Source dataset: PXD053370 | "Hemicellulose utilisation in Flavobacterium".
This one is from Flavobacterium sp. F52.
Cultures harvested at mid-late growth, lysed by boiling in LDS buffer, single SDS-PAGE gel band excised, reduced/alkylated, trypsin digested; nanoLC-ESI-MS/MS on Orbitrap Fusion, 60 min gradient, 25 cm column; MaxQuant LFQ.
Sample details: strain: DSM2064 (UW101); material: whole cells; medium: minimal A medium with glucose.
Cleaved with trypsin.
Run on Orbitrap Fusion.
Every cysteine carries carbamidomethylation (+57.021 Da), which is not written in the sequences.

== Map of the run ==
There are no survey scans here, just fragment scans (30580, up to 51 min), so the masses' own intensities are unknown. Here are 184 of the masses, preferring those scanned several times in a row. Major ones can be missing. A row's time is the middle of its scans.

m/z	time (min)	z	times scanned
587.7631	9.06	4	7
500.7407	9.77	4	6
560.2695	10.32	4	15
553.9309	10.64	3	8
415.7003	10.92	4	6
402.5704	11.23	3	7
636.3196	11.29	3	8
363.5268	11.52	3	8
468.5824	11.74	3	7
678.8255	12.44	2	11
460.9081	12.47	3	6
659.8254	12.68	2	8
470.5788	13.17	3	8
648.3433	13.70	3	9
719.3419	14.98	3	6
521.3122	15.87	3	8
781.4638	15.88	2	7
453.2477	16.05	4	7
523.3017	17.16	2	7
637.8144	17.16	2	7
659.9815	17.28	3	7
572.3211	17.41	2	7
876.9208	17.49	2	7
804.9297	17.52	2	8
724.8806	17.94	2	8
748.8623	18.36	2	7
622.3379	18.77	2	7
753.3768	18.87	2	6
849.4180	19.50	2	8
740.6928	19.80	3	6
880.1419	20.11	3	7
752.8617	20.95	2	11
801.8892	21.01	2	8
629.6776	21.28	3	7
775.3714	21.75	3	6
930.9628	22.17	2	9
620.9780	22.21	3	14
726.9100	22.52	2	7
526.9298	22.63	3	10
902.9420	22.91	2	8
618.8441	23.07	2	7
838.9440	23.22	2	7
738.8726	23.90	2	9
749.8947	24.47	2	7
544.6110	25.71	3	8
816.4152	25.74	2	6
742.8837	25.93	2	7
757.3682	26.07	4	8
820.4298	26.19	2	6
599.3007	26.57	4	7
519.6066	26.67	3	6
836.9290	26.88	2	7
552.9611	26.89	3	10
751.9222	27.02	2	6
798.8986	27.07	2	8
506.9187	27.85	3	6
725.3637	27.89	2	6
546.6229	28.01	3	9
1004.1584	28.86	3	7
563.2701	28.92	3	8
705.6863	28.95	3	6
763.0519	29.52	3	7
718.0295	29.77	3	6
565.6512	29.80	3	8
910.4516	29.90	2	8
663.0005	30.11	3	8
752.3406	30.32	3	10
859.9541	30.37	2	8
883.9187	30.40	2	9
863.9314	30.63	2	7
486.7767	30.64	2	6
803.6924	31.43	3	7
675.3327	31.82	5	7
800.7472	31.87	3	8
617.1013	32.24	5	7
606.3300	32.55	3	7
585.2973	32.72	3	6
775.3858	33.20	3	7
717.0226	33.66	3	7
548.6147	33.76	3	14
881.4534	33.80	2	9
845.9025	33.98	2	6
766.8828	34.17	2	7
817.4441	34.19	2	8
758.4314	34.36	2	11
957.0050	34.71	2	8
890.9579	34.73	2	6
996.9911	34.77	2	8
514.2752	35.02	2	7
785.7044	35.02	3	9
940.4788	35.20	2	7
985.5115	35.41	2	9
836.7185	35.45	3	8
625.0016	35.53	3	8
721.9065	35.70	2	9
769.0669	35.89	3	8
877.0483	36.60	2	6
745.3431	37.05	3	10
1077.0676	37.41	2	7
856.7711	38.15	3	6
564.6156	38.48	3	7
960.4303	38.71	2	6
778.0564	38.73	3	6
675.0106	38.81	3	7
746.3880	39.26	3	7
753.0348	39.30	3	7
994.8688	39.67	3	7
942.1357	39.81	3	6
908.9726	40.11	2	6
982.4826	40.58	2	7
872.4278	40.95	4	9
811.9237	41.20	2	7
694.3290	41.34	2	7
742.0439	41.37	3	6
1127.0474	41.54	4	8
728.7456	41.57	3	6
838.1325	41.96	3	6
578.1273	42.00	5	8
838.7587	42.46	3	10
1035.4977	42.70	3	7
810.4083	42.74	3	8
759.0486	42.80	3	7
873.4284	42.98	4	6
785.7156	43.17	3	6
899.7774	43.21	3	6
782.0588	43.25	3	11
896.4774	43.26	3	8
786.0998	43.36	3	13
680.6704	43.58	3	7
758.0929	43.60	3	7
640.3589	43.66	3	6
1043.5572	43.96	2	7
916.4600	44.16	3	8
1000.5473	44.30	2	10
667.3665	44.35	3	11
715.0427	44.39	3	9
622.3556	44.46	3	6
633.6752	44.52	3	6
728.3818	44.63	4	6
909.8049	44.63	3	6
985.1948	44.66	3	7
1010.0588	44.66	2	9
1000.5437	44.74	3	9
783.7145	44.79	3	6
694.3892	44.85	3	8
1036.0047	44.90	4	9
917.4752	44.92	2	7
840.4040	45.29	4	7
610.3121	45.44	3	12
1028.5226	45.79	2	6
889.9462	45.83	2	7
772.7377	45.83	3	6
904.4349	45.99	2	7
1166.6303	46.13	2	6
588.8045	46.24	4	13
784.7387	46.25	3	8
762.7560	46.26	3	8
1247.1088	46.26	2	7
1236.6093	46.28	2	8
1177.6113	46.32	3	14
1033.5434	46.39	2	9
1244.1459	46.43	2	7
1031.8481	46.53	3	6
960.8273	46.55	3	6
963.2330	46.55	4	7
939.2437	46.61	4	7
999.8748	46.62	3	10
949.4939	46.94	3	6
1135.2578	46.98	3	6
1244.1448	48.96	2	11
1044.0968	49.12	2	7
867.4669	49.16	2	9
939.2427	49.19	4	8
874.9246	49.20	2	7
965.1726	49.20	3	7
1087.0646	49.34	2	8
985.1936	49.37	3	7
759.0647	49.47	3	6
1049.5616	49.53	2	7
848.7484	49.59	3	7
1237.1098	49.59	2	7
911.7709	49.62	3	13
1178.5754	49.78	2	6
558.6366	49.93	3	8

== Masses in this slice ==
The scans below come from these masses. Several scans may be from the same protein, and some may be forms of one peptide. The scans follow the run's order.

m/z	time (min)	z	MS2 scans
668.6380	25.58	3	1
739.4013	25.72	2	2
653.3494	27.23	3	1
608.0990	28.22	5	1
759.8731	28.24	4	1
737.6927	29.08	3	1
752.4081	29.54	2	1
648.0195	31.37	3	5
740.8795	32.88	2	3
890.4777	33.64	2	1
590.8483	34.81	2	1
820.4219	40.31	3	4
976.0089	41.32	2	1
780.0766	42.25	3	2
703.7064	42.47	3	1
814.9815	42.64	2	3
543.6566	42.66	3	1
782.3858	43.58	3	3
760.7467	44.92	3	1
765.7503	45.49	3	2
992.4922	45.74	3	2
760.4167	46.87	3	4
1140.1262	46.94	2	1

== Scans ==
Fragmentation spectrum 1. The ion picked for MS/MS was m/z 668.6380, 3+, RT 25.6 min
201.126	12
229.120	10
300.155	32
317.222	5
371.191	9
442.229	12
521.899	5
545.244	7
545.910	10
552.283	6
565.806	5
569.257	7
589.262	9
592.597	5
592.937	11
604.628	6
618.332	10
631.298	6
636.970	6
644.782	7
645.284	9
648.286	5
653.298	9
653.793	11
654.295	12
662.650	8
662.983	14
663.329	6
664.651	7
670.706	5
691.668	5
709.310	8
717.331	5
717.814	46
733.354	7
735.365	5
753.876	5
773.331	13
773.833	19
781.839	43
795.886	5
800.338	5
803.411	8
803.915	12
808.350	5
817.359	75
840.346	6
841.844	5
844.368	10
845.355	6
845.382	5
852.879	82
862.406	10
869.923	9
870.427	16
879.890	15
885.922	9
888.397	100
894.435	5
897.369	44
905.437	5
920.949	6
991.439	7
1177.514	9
What it could be:
1) DLAAAQEQWEEDSKNNR (99%)
Ions assigned: 888.40 (y15^2+) | 852.88 (y14^2+) | 817.36 (y13^2+) | 717.81 (y11^2+) | 781.84 (y12^2+) | 300.16 (b3) | 773.83 (y12-NH3^2+ M+1) | 879.89 (y15-NH3^2+) | 773.33 (y12-NH3^2+) | 442.23 (b5) | 201.13 (a2) | 862.41 (y7) | 618.33 (y5) | 229.12 (b2) | 844.37 (y14-NH3^2+) | 653.30 (y10^2+) | 589.26 (y9^2+) | 645.28 (y10-NH3^2+ M+1) | 1177.51 (y9) | 371.19 (b4) | 709.31 (y11-NH3^2+) | 991.44 (y8) | 733.35 (y6) | 644.78 (y10-NH3^2+) | 552.28 (b6-H2O) | 845.38 (y7-NH3) | 592.60 (y15^3+) | 808.35 (y13-H2O^2+)

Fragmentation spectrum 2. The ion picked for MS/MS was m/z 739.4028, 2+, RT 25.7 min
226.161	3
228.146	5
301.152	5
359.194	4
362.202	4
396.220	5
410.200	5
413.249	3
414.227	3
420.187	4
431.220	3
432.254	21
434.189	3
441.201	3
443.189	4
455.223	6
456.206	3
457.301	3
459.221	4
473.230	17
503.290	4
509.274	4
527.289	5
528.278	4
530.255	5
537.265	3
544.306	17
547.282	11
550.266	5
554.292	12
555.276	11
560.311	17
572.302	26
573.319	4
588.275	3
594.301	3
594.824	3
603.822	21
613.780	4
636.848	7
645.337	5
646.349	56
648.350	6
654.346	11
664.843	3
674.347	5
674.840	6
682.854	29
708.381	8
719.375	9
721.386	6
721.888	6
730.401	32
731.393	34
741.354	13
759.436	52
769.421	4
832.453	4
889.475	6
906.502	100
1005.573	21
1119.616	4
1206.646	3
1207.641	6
What it could be:
1) LGTSNVFIVDKER (99%)
Ions assigned: 906.50 (y7) | 646.35 (y5) | 759.44 (y6) | 730.40 (p-H2O^2+) | 682.85 (y12^2+) | 572.30 (b6) | 432.25 (y3) | 1005.57 (y8) | 603.82 (y10^2+) | 544.31 (a6) | 473.23 (b5) | 560.31 (y9^2+) | 554.29 (b6-H2O) | 547.28 (y4) | 654.35 (y11^2+) | 555.28 (b6-NH3) | 719.38 (b7) | 455.22 (b5-H2O) | 889.48 (y7-NH3) | 645.34 (y11-H2O^2+) | 530.26 (y4-NH3) | 674.35 (y12-NH3^2+) | 301.15 (int SNV) | 359.19 (b4) | 1119.62 (y9) | 503.29 (y8^2+) | 832.45 (b8) | 594.82 (y10-H2O^2+) | 456.21 (b5-NH3) | 1206.65 (y10)

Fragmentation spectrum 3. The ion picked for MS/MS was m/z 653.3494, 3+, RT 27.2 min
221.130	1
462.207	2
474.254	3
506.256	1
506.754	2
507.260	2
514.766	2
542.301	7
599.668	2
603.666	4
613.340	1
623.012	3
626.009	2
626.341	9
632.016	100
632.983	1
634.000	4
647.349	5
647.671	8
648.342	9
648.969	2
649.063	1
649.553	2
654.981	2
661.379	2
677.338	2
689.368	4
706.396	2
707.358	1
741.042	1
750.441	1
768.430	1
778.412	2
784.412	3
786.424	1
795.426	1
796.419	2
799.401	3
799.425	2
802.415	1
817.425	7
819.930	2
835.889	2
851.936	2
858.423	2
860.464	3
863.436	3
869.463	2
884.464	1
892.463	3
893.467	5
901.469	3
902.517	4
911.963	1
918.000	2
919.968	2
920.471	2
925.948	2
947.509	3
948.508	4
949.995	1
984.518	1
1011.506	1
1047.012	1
What it could be:
1) RVGGATFQIPM[+15.9949]QIRPDR (99%)
Ions assigned: 632.02 (p-CH4SO^3+) | 647.67 (p-NH3^3+) | 817.43 (b8) | 542.30 (b6) | 647.35 (p-H2O^3+) | 689.37 (b7) | 892.46 (b16^2+) | 901.47 (y16^2+) | 869.46 (y16-CH4SO^2+) | 661.38 (a7) | 514.77 (y8^2+) | 799.43 (b8-H2O) | 819.93 (y15-CH4SO^2+) | 851.94 (y15^2+) | 506.26 (y8-NH3^2+) | 786.42 (b14^2+) | 1011.51 (y8-NH3) | 221.13 (b5^2+)

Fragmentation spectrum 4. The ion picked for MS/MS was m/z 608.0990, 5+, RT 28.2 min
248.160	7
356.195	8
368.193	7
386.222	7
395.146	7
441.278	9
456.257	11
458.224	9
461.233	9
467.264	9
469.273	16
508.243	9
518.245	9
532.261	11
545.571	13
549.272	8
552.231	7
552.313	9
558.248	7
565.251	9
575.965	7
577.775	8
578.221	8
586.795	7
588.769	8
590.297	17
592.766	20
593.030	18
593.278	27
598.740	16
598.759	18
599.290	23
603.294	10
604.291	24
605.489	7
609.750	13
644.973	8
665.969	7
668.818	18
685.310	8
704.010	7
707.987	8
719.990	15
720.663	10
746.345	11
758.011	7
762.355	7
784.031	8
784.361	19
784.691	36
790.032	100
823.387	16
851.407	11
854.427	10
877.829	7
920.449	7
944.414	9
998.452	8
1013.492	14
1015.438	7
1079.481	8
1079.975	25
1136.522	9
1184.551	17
What it could be:
1) IAGNITVPLYDDRPVNHEEGFNEAHTK (60%)
Ions assigned: 790.03 (y20^3+) | 1184.55 (y20^2+) | 469.27 (b5) | 719.99 (y18^3+) | 456.26 (y4) | 441.28 (a5) | 552.31 (b6-H2O) | 1079.48 (y18^2+) | 356.20 (b4) | 368.19 (y3-NH3) | 1015.44 (y9-NH3) | 248.16 (y2)

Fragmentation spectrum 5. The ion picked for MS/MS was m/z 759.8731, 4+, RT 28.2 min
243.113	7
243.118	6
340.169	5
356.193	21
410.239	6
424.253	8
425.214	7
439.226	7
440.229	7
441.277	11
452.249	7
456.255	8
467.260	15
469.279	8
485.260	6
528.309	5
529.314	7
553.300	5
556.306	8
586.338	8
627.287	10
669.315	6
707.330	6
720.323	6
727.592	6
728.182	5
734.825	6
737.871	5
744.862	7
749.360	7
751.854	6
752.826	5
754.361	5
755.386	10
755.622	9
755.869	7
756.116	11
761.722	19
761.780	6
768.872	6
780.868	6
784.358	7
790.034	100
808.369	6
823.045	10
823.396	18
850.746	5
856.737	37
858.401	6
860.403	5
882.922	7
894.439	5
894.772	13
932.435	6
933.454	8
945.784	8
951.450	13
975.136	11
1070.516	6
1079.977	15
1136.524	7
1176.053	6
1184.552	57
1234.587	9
What it could be:
1) IAGNITVPLYDDRPVNHEEGFNEAHTK (90%)
Ions assigned: 790.03 (y20^3+) | 1184.55 (y20^2+) | 856.74 (y22^3+) | 356.19 (b4) | 894.77 (y23^3+ M+1) | 951.45 (y25^3+) | 756.12 (p-NH3^4+ M+2) | 975.14 (y26^3+) | 441.28 (a5) | 823.05 (y21^3+) | 755.39 (p-H2O^4+) | 627.29 (y16^3+) | 755.62 (p-NH3^4+) | 456.26 (y4) | 469.28 (b5) | 882.92 (y15^2+) | 755.87 (p-NH3^4+ M+1) | 452.25 (b5-NH3) | 439.23 (y4-NH3) | 932.44 (y24^3+) | 1176.05 (y20-NH3^2+) | 894.44 (y23^3+) | 553.30 (b6-NH3)

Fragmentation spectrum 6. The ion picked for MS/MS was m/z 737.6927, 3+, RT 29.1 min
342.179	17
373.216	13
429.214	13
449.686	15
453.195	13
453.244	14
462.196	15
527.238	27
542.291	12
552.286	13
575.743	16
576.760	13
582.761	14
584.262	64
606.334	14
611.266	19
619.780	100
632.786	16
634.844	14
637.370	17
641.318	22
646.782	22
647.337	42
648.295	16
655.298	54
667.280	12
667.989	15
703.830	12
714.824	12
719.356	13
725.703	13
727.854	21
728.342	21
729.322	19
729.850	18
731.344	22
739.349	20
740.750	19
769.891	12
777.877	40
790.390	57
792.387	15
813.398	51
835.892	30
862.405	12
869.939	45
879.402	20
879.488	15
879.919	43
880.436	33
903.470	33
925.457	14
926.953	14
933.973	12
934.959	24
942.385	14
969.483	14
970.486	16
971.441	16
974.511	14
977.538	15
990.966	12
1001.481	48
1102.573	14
What it could be: unassigned

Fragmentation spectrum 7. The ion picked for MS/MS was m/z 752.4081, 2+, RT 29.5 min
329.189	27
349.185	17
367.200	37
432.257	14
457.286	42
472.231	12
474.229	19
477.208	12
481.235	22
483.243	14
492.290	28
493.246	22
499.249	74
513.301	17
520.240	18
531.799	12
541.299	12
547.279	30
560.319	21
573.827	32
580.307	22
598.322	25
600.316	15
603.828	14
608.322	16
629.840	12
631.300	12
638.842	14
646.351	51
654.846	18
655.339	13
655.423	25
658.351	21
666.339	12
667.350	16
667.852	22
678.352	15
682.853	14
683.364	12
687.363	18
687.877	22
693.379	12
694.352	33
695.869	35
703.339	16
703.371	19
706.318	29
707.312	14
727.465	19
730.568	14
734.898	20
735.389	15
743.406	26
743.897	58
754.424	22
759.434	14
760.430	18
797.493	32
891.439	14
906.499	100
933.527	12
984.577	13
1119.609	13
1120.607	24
Against scan 2, this peptide measures about 26.01 Da heavier. The peaks in common include scan 2's y4, y5, y6, y7, y9, y9^2+, y10^2+ and y12^2+. Shifted by that mass: that scan's b5 to 499.25, b6 to 598.32.
What it could be:
1) [+26.0157]-LGTSNVFIVDKER (75%)
Ions assigned: 906.50 (y7) | 499.25 (b5) | 743.90 (p-NH3^2+) | 646.35 (y5) | 367.20 (b4-H2O) | 547.28 (y4) | 743.41 (p-H2O^2+) | 598.32 (b6) | 481.24 (b5-H2O) | 580.31 (b6-H2O) | 560.32 (y9^2+) | 682.85 (y12^2+) | 432.26 (y3) | 759.43 (y6) | 603.83 (y10^2+) | 1119.61 (y9)

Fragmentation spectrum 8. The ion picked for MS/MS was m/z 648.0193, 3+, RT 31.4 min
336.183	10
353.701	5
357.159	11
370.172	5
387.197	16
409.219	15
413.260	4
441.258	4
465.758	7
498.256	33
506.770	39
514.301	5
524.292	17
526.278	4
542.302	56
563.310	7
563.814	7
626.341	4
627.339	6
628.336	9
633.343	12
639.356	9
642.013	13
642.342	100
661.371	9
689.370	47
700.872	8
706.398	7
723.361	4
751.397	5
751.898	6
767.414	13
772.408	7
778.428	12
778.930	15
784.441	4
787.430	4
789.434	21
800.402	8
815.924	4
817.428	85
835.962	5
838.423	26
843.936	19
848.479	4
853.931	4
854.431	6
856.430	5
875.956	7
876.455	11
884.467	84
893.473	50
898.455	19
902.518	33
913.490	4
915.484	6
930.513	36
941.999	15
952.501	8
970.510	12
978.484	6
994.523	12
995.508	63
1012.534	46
Compared with scan 3, the neutral mass is about 15.99 Da lighter. The peaks in common include scan 3's b6, b7 and b8. Shifted by that mass, divided by the ion's charge: that scan's b14^2+ to 778.43, b16^2+ to 884.47, y8^2+ to 506.77, y15^2+ to 843.94, y16^2+ to 893.47.
What it could be:
1) RVGGATFQIPMQIRPDR (99%)
Ions assigned: 642.34 (p-NH3^3+) | 817.43 (b8) | 884.47 (b16^2+) | 995.51 (y8-NH3) | 542.30 (b6) | 893.47 (y16^2+) | 689.37 (b7) | 1012.53 (y8) | 506.77 (y8^2+) | 930.51 (b9) | 498.26 (y8-NH3^2+) | 902.52 (a9) | 789.43 (a8) | 843.94 (y15^2+) | 898.46 (y7-NH3) | 524.29 (b6-H2O) | 387.20 (y3) | 778.93 (b14^2+ M+1) | 409.22 (b8^2+) | 767.41 (y6-NH3) | 642.01 (p-H2O^3+) | 778.43 (b14^2+) | 994.52 (y8-H2O) | 876.46 (b16-NH3^2+ M+1) | 357.16 (int PMQ) | 336.18 (b7-H2O^2+) | 639.36 (y5-NH3) | 661.37 (a7) | 700.87 (y11^2+) | 800.40 (b8-NH3) | 875.96 (b16-NH3^2+) | 563.81 (y9^2+ M+1) | 465.76 (b9^2+) | 563.31 (y9^2+) | 627.34 (y10^2+) | 915.48 (y7) | 751.90 (y12^2+ M+1) | 370.17 (y3-NH3) | 751.40 (y12^2+) | 413.26 (a5) | 626.34 (int PMQIR) | 913.49 (b9-NH3) | 784.44 (y6) | 441.26 (b5)

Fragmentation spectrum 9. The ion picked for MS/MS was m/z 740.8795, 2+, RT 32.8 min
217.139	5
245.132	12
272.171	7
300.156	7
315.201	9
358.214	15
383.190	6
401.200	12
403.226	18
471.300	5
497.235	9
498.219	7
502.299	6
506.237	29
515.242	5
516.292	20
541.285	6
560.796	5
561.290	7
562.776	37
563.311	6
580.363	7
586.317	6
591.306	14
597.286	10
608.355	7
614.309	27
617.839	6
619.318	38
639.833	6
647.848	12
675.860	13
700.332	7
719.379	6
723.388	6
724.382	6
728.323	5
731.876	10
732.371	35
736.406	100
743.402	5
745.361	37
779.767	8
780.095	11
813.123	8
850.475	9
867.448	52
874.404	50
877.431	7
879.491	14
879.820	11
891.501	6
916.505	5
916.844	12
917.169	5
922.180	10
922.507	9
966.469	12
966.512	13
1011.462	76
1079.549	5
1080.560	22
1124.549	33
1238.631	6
What it could be:
1) DALTNVMPHVEVR (99%)
Ions assigned: 736.41 (y6) | 867.45 (y7) | 745.36 (b7) | 732.37 (p-NH3^2+) | 614.31 (b6) | 1080.56 (y9) | 403.23 (y3) | 591.31 (y10^2+) | 966.51 (y8) | 401.20 (b4) | 647.85 (y11^2+) | 731.88 (p-H2O^2+) | 597.29 (b6-NH3) | 497.24 (b5-H2O) | 498.22 (b5-NH3) | 300.16 (b3) | 502.30 (y4) | 586.32 (a6) | 719.38 (y6-NH3) | 383.19 (b4-H2O) | 728.32 (b7-NH3) | 515.24 (b5)
Likely interfering peptide: MLILHENDLMPR (2+, m/z 741.38): 245.13 (b2) | 272.17 (y2) | 358.21 (b3) | 471.30 (b4) | 516.29 (y4) | 608.36 (b5) | 874.40 (y7) | 966.47 (b8) | 1011.46 (y8) | 1079.55 (b9) | 1124.55 (y9)

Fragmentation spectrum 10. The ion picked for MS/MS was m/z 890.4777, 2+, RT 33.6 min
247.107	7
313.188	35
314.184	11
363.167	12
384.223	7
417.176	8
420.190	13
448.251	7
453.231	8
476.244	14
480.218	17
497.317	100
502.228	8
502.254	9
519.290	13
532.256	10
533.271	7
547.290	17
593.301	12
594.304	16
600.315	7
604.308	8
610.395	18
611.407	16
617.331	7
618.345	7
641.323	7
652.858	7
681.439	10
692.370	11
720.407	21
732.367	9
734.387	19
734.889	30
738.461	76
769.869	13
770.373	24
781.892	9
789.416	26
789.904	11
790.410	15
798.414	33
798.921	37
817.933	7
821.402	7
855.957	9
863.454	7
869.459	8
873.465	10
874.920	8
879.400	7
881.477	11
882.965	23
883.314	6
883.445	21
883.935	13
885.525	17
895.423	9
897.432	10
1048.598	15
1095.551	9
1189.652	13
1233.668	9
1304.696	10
What it could be:
1) ALQYAGQYFGAIPRPK (99%)
Ions assigned: 497.32 (y4) | 738.46 (y7) | 798.92 (y14^2+ M+1) | 313.19 (b3) | 798.41 (y14^2+) | 734.89 (y13^2+ M+1) | 734.39 (y13^2+) | 610.40 (y5) | 547.29 (b5) | 885.53 (y8) | 790.41 (y14-NH3^2+ M+1) | 1048.60 (y9) | 476.24 (b4) | 519.29 (a5) | 363.17 (int QYA) | 881.48 (p-H2O^2+) | 789.90 (y14-NH3^2+) | 1304.70 (y12) | 681.44 (y6) | 732.37 (b7) | 895.42 (b8) | 1233.67 (y11) | 604.31 (b6) | 617.33 (y11^2+) | 652.86 (y12^2+) | 448.25 (a4)
Likely interfering peptide: DNLHIVFTSLHGTSIK (2+, m/z 891.48): 480.22 (b4) | 593.30 (b5) | 692.37 (b6) | 1189.65 (y11)

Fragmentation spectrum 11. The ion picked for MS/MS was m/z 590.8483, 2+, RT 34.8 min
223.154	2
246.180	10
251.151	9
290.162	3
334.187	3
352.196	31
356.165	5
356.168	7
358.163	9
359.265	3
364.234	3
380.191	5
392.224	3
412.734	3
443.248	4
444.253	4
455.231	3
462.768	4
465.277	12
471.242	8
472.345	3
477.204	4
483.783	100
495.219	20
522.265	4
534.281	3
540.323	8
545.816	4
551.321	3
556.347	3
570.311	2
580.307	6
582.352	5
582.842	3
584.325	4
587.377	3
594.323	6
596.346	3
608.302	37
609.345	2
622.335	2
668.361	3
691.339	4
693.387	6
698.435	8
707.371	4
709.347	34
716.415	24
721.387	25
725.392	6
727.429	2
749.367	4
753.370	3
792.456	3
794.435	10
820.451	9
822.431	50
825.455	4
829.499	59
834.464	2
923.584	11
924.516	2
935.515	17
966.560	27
What it could be:
1) TIHLEDLIVK (99%)
Ions assigned: 483.78 (y8^2+) | 829.50 (y7) | 822.43 (b7) | 709.35 (b6) | 352.20 (b3) | 966.56 (y8) | 716.42 (y6) | 495.22 (int HLED) | 935.52 (b8) | 465.28 (b4) | 794.44 (a7) | 246.18 (y2) | 251.15 (int IH) | 540.32 (y9^2+) | 471.24 (int LEDL) | 594.32 (b5) | 380.19 (int HLE) | 691.34 (b6-H2O) | 334.19 (b3-H2O) | 364.23 (int IHL) | 472.35 (y4) | 359.27 (y3) | 587.38 (y5) | 223.15 (int IH-CO)

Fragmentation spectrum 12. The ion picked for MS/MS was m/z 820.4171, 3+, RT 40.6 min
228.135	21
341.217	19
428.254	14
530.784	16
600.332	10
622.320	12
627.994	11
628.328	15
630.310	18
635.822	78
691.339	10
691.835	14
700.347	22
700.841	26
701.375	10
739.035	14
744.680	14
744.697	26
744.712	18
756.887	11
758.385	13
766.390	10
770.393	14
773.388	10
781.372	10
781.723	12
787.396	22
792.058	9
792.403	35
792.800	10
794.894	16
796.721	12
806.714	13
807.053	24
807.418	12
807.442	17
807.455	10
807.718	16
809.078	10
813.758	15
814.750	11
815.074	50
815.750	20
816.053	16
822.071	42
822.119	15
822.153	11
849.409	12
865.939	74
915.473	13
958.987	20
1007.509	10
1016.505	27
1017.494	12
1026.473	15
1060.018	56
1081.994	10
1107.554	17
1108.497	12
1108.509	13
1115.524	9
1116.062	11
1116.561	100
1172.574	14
What it could be: no confident match

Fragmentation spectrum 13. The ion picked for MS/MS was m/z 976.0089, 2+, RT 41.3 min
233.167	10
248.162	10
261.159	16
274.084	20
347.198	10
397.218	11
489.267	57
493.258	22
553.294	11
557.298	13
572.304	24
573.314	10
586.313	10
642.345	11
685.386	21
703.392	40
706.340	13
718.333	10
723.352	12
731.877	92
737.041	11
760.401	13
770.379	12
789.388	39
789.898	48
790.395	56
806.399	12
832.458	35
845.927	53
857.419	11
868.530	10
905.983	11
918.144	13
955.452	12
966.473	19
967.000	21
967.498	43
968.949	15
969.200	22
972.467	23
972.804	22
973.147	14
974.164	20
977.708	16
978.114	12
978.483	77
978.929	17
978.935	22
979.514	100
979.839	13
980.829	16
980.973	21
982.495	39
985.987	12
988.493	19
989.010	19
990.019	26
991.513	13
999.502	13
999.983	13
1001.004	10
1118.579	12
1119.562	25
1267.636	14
What it could be:
1) FLIDPVFSGNASPISGTTK (99%)
Ions assigned: 731.88 (y15^2+) | 489.27 (b4) | 845.93 (y17^2+) | 967.50 (p-NH3^2+) | 703.39 (y7) | 789.39 (y16^2+) | 832.46 (b7) | 1119.56 (y12) | 493.26 (y5) | 685.39 (b6) | 967.00 (p-H2O^2+) | 261.16 (b2) | 723.35 (y15-NH3^2+) | 586.31 (b5) | 233.17 (a2) | 248.16 (y2)

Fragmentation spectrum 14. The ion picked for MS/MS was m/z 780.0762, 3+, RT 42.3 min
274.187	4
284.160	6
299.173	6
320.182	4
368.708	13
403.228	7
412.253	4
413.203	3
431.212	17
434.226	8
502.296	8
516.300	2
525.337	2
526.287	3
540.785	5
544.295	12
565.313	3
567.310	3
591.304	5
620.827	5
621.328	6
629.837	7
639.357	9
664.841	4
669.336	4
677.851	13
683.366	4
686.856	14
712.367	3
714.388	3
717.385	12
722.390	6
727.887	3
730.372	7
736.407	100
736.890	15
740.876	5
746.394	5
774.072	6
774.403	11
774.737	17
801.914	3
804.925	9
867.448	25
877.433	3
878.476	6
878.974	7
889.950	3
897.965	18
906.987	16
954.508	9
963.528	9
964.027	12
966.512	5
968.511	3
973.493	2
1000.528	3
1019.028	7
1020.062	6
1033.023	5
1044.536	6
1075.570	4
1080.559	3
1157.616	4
Compared with scan 9, this peptide measures about 857.46 Da heavier. Shared peaks include that scan's y3, y4, y6, y7, y8, y9 and y10^2+. Moved by the same mass: that scan's b3 to 1157.62 (b10 here).
What it could be:
1) TSLEIWKDALTNVMPHVEVR (99%)
Ions assigned: 736.41 (y6) | 867.45 (y7) | 897.97 (y15^2+) | 431.21 (b4) | 774.74 (p-NH3^3+ M+1) | 686.86 (b12^2+) | 677.85 (b12-H2O^2+) | 368.71 (y6^2+) | 717.39 (y18^3+) | 544.30 (b5) | 774.40 (p-NH3^3+) | 804.93 (y14^2+) | 954.51 (y16^2+) | 639.36 (y5) | 502.30 (y4) | 434.23 (y7^2+) | 403.23 (y3) | 629.84 (b11^2+) | 1019.03 (y17^2+) | 730.37 (b6) | 1044.54 (b9) | 774.07 (p-H2O^3+) | 621.33 (b11-NH3^2+) | 284.16 (b3-H2O) | 740.88 (y13^2+) | 591.30 (y10^2+) | 966.51 (y8) | 1033.02 (b18^2+) | 540.79 (y9^2+) | 620.83 (b11-H2O^2+) | 746.39 (y19^3+) | 320.18 (y5^2+) | 274.19 (y2) | 683.37 (y12^2+) | 1075.57 (y18^2+) | 1157.62 (b10) | 526.29 (b5-H2O) | 413.20 (b4-H2O) | 801.91 (b14^2+) | 712.37 (b6-H2O) | 1080.56 (y9) | 968.51 (b17^2+) | 516.30 (a5) | 973.49 (b8)

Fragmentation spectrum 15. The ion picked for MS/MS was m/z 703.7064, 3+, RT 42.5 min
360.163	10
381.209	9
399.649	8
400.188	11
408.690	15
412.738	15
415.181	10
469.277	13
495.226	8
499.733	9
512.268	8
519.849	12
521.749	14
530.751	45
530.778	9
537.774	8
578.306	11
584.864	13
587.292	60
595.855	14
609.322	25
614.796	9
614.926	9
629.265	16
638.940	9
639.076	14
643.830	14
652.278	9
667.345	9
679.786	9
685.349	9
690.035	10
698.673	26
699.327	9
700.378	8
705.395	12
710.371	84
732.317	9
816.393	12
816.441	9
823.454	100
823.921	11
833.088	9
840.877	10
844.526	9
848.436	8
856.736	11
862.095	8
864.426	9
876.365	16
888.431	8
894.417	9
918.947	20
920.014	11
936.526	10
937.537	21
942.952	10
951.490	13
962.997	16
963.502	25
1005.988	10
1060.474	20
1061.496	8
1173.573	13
What it could be:
1) ALNEKEPYDLLITDLSFK (90%)
Ions assigned: 823.45 (y7) | 710.37 (y6) | 587.29 (b10^2+) | 530.75 (b9^2+) | 609.32 (y5) | 963.50 (y16^2+ M+1) | 1060.47 (b9) | 963.00 (y16^2+) | 643.83 (b11^2+) | 521.75 (b9-H2O^2+) | 1173.57 (b10) | 936.53 (y8) | 381.21 (y3) | 685.35 (b6) | 667.35 (b6-H2O) | 700.38 (b12^2+)

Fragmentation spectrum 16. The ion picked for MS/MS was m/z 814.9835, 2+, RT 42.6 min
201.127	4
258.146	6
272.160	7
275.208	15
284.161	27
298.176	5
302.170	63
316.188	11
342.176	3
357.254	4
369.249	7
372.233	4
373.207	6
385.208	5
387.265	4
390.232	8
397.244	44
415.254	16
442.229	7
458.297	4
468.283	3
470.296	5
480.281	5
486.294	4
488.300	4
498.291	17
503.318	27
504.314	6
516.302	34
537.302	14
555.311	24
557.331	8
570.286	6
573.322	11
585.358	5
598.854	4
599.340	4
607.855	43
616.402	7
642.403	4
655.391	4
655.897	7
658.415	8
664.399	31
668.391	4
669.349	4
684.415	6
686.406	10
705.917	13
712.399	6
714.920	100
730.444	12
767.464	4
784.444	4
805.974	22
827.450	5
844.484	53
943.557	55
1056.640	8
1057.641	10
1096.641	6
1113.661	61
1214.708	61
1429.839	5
What it could be:
1) SITITGLVNNILDKK (99%)
Ions assigned: 714.92 (y13^2+) | 302.17 (b3) | 1113.66 (y10) | 1214.71 (y11) | 943.56 (y8) | 844.48 (y7) | 397.24 (b4-H2O) | 607.86 (y11^2+) | 516.30 (b5) | 664.40 (y12^2+) | 284.16 (b3-H2O) | 503.32 (y4) | 555.31 (b6-H2O) | 805.97 (p-H2O^2+) | 498.29 (b5-H2O) | 415.25 (b4) | 275.21 (y2) | 705.92 (y13-H2O^2+) | 730.44 (y6) | 573.32 (b6) | 316.19 (int TIT) | 686.41 (b7) | 1057.64 (y9 M+1) | 557.33 (y10^2+) | 1056.64 (y9) | 390.23 (y3) | 658.42 (a7) | 616.40 (y5) | 272.16 (int ITG) | 655.90 (y12-H2O^2+ M+1) | 373.21 (y3-NH3) | 1096.64 (y10-NH3) | 470.30 (int ILDK) | 298.18 (int TIT-H2O) | 655.39 (y12-H2O^2+) | 668.39 (b7-H2O) | 486.29 (y4-NH3) | 767.46 (b8-H2O) | 598.85 (y11-H2O^2+) | 599.34 (y11-NH3^2+) | 342.18 (int NNI)

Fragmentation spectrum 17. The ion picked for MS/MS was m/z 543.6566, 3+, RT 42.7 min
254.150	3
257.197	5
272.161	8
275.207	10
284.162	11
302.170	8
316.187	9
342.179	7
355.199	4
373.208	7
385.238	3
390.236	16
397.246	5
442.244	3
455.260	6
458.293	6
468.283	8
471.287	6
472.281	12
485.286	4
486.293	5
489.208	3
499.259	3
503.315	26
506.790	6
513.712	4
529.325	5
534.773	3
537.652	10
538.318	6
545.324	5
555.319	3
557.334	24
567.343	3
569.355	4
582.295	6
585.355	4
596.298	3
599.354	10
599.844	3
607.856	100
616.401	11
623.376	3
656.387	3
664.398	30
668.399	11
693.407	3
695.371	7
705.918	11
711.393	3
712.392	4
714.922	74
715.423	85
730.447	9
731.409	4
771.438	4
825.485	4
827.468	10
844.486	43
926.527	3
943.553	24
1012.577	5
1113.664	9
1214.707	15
The same neutral mass as scan 16, at another charge and at about the same time. Shared peaks include that scan's y7, y8, y10, y10^2+, y11, y11^2+, y12^2+ and y13^2+.
What it could be:
1) SITITGLVNNILDKK (99%)
Ions assigned: 607.86 (y11^2+) | 715.42 (y13^2+ M+1) | 714.92 (y13^2+) | 844.49 (y7) | 664.40 (y12^2+) | 503.32 (y4) | 557.33 (y10^2+) | 943.55 (y8) | 390.24 (y3) | 1214.71 (y11) | 472.28 (y8^2+) | 668.40 (b7-H2O) | 284.16 (b3-H2O) | 705.92 (y13-H2O^2+) | 616.40 (y5) | 275.21 (y2) | 537.65 (p-H2O^3+) | 730.45 (y6) | 1113.66 (y10) | 316.19 (int TIT) | 302.17 (b3) | 272.16 (int ITG) | 342.18 (int NNI) | 373.21 (y3-NH3) | 455.26 (int NNIL) | 257.20 (y2-H2O) | 397.25 (b4-H2O) | 486.29 (y4-NH3) | 926.53 (y8-NH3) | 254.15 (int ITG-H2O)

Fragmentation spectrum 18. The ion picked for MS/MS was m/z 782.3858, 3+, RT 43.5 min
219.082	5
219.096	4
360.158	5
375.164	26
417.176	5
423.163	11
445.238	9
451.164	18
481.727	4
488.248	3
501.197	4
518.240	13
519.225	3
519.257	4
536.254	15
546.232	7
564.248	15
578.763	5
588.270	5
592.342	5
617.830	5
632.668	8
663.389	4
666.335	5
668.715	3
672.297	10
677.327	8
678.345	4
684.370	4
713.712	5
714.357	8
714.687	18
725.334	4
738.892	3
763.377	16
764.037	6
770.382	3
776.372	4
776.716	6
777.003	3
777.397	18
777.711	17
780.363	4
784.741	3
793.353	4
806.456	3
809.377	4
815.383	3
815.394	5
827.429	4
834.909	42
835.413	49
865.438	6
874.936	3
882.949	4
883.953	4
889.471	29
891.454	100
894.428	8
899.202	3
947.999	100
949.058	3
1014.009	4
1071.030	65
What it could be: unidentified

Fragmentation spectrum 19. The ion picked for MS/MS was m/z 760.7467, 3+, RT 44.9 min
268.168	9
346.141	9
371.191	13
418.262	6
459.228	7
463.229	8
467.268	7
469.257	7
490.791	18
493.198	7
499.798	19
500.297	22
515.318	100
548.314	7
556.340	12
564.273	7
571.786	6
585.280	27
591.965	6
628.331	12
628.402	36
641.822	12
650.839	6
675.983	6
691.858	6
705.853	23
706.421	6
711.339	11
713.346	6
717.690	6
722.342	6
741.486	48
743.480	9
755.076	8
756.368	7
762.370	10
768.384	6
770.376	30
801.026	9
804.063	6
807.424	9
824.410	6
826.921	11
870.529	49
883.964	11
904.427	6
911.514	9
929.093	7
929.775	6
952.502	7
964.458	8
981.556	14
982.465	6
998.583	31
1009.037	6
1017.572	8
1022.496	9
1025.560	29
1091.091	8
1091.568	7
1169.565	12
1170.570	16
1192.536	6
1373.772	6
What it could be:
1) VMDIPHITN[+0.9840]FIQELLPAVTK (98%)
Ions assigned: 515.32 (y5) | 870.53 (y8) | 741.49 (y7) | 628.40 (y6) | 998.58 (y9) | 770.38 (b13^2+) | 1025.56 (y18^2+) | 585.28 (b10^2+) | 705.85 (b12^2+) | 500.30 (y9^2+ M+1) | 499.80 (y9^2+) | 490.79 (y9-H2O^2+) | 1170.57 (b10 M+1) | 981.56 (y9-NH3) | 371.19 (int IQE) | 556.34 (y10^2+) | 641.82 (b11^2+) | 1169.57 (b10) | 826.92 (b14^2+) | 346.14 (b3) | 268.17 (int PAV) | 1022.50 (b9) | 911.51 (y16^2+) | 463.23 (int DIPH) | 1091.09 (y19^2+) | 755.08 (p-NH3^3+) | 459.23 (b4) | 564.27 (int PHITN[+0.9840]) | 1373.77 (y12) | 418.26 (y4)

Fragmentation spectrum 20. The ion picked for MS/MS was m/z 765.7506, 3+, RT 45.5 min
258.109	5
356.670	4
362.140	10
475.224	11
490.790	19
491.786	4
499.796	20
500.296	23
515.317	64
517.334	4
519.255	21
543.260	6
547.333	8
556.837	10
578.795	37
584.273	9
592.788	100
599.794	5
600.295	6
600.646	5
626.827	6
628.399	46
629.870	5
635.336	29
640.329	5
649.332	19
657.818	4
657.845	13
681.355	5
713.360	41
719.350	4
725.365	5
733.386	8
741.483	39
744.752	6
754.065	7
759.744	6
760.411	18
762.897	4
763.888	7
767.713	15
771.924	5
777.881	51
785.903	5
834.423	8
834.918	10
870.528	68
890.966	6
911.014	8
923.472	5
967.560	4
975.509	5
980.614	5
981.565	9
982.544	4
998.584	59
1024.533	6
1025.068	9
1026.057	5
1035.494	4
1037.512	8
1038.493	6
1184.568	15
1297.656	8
Compared with scan 19, this peptide measures about 15.01 Da heavier. The peaks in common include that scan's y5, y6, y7, y8, y9 and y9^2+. Shifted by that mass, divided by the ion's charge: scan 19's b9 to 1037.51, b10 to 1184.57, b10^2+ to 592.79, b11^2+ to 649.33, b12^2+ to 713.36.
What it could be:
1) VM[+15.9949]DIPHITNFIQELLPAVTK (99%)
Ions assigned: 592.79 (b10^2+) | 870.53 (y8) | 515.32 (y5) | 998.58 (y9) | 777.88 (b13^2+) | 628.40 (y6) | 713.36 (b12^2+) | 741.48 (y7) | 500.30 (y9^2+ M+1) | 519.26 (b9^2+) | 499.80 (y9^2+) | 490.79 (y9-H2O^2+) | 649.33 (b11^2+) | 1184.57 (b10) | 475.22 (b4) | 362.14 (b3) | 834.92 (b14^2+ M+1) | 1025.07 (y18^2+) | 584.27 (b10-NH3^2+) | 981.57 (y9-NH3) | 1297.66 (b11) | 834.42 (b14^2+) | 547.33 (y10-H2O^2+) | 1037.51 (b9) | 911.01 (y16^2+) | 890.97 (b15^2+) | 1024.53 (b18^2+) | 759.74 (p-H2O^3+) | 640.33 (b11-H2O^2+) | 258.11 (int QE) | 629.87 (y11^2+) | 967.56 (y17^2+)

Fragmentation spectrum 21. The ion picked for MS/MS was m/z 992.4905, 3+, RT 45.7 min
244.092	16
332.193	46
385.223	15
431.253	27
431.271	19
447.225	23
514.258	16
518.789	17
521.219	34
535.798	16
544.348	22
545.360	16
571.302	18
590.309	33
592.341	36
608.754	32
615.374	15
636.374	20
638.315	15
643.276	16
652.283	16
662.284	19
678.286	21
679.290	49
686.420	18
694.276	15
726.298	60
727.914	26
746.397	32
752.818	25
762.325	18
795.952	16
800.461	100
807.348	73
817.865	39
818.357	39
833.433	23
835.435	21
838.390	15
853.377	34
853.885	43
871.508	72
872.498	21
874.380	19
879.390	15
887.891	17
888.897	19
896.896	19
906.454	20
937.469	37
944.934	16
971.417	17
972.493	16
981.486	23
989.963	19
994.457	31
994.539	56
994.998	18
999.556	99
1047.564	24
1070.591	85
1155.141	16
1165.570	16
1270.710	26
What it could be:
1) YDLESAQYTYESALASLAQANAALVNAK (99%)
Ions assigned: 800.46 (y8) | 999.56 (y10) | 1070.59 (y11) | 807.35 (b7) | 871.51 (y9) | 994.54 (y20-H2O^2+) | 679.29 (b6) | 332.19 (y3) | 592.34 (y12^2+) | 521.22 (b4) | 1270.71 (y13) | 727.91 (y15^2+) | 544.35 (y5) | 686.42 (y7) | 535.80 (y11^2+) | 615.37 (y6)
Likely interfering peptide: AFDLIDYVITSGVGGESIK (2+, m/z 992.51): 447.23 (b4) | 590.31 (y6) | 746.40 (y8) | 833.43 (y9) | 838.39 (b7) | 937.47 (b8) | 1047.56 (y11)

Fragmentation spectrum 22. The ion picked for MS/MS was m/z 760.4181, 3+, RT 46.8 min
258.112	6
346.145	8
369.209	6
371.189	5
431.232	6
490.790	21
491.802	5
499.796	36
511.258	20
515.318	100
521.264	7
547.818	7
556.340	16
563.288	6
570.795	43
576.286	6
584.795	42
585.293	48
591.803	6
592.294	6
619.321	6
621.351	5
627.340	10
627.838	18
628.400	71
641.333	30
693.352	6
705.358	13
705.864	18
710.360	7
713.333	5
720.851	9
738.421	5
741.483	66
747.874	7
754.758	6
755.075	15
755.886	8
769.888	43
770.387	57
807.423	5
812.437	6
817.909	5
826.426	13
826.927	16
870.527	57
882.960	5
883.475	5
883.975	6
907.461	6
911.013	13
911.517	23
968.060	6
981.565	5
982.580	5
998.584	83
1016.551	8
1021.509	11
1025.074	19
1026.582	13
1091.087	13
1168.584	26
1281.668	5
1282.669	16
Compared with scan 19, this peptide measures about 0.99 Da lighter. Recurring here: that scan's b3, y5, y6, y7, y8, y9, y9^2+ and y10^2+. Shifted by that mass, divided by the ion's charge: scan 19's b9 to 1021.51, b10 to 1168.58, b10^2+ to 584.80, b11^2+ to 641.33, b12^2+ to 705.36.
What it could be:
1) VMDIPHITNFIQELLPAVTK (99%)
Ions assigned: 515.32 (y5) | 998.58 (y9) | 628.40 (y6) | 741.48 (y7) | 770.39 (b13^2+ M+1) | 870.53 (y8) | 585.29 (b10^2+ M+1) | 769.89 (b13^2+) | 584.80 (b10^2+) | 499.80 (y9^2+) | 641.33 (b11^2+) | 1168.58 (b10) | 911.52 (y16^2+ M+1) | 490.79 (y9-H2O^2+) | 511.26 (b9^2+) | 1025.07 (y18^2+) | 705.86 (b12^2+ M+1) | 826.93 (b14^2+ M+1) | 556.34 (y10^2+) | 911.01 (y16^2+) | 705.36 (b12^2+) | 826.43 (b14^2+) | 1021.51 (b9) | 1016.55 (b18^2+) | 346.15 (b3) | 547.82 (y10-NH3^2+) | 710.36 (int PHITNF) | 563.29 (int PHITN) | 576.29 (b10-NH3^2+) | 907.46 (b8) | 621.35 (y11-NH3^2+) | 882.96 (b15^2+) | 1281.67 (b11) | 981.57 (y9-NH3) | 371.19 (int IQE) | 817.91 (b14-NH3^2+)

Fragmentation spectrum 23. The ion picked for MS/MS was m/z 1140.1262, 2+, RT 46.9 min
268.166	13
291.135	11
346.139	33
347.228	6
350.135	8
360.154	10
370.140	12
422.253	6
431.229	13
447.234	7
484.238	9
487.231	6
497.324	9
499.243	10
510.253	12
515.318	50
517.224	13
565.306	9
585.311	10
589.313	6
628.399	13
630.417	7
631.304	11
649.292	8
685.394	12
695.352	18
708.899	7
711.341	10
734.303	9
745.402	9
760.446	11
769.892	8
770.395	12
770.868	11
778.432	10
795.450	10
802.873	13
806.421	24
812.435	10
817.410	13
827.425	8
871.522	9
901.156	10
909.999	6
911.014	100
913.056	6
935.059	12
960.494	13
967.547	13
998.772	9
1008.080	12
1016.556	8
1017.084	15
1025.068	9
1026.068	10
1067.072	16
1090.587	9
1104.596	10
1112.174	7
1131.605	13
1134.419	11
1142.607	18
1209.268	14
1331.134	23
The same neutral mass as scan 22, in a different charge state and at about the same time. Recurring here: that scan's b3, b13^2+, b18^2+, y5, y6, y16^2+ and y18^2+.
What it could be:
1) VMDIPHITNFIQELLPAVTK (99%)
Ions assigned: 911.01 (y16^2+) | 515.32 (y5) | 346.14 (b3) | 806.42 (b7) | 1067.07 (b19^2+) | 628.40 (y6) | 1131.61 (p-NH3^2+) | 268.17 (int PAV) | 967.55 (y17^2+) | 770.40 (b13^2+ M+1) | 1025.07 (y18^2+) | 1090.59 (y19^2+) | 769.89 (b13^2+) | 1016.56 (b18^2+) | 347.23 (y3)

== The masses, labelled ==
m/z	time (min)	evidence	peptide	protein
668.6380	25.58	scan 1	DLAAAQEQWEEDSKNNR	-
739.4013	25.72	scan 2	LGTSNVFIVDKER	-
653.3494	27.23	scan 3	RVGGATFQIPM[+15.9949]QIRPDR	rpsG
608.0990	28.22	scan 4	IAGNITVPLYDDRPVNHEEGFNEAHTK (uncertain)	-
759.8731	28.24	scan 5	IAGNITVPLYDDRPVNHEEGFNEAHTK	-
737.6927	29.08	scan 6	unknown	-
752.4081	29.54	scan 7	[+26.0157]-LGTSNVFIVDKER (uncertain)	-
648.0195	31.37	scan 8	RVGGATFQIPMQIRPDR	rpsG
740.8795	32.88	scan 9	DALTNVMPHVEVR	rpsG
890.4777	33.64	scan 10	ALQYAGQYFGAIPRPK	-
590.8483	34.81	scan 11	TIHLEDLIVK	N-acetyltransferase GCN5 (A0A444W052)
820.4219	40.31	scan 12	unknown	-
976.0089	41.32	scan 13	FLIDPVFSGNASPISGTTK	-
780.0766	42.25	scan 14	TSLEIWKDALTNVMPHVEVR	rpsG
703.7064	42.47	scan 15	ALNEKEPYDLLITDLSFK	-
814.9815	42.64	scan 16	SITITGLVNNILDKK	-
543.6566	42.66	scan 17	SITITGLVNNILDKK	-
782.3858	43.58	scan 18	unknown	-
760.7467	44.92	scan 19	VMDIPHITN[+0.9840]FIQELLPAVTK	-
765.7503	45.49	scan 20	VM[+15.9949]DIPHITNFIQELLPAVTK	-
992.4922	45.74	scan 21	YDLESAQYTYESALASLAQANAALVNAK	-
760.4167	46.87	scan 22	VMDIPHITNFIQELLPAVTK	-
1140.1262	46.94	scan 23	VMDIPHITNFIQELLPAVTK	-

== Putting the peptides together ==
- Scans 3, 8, 9 and 14: 3 peptides of Small ribosomal subunit protein uS7 (rpsG, A0A1G5J6L1, Flavobacterium anhuiense). These scans cover residues 59-78 and 81-97 of its 158 residues.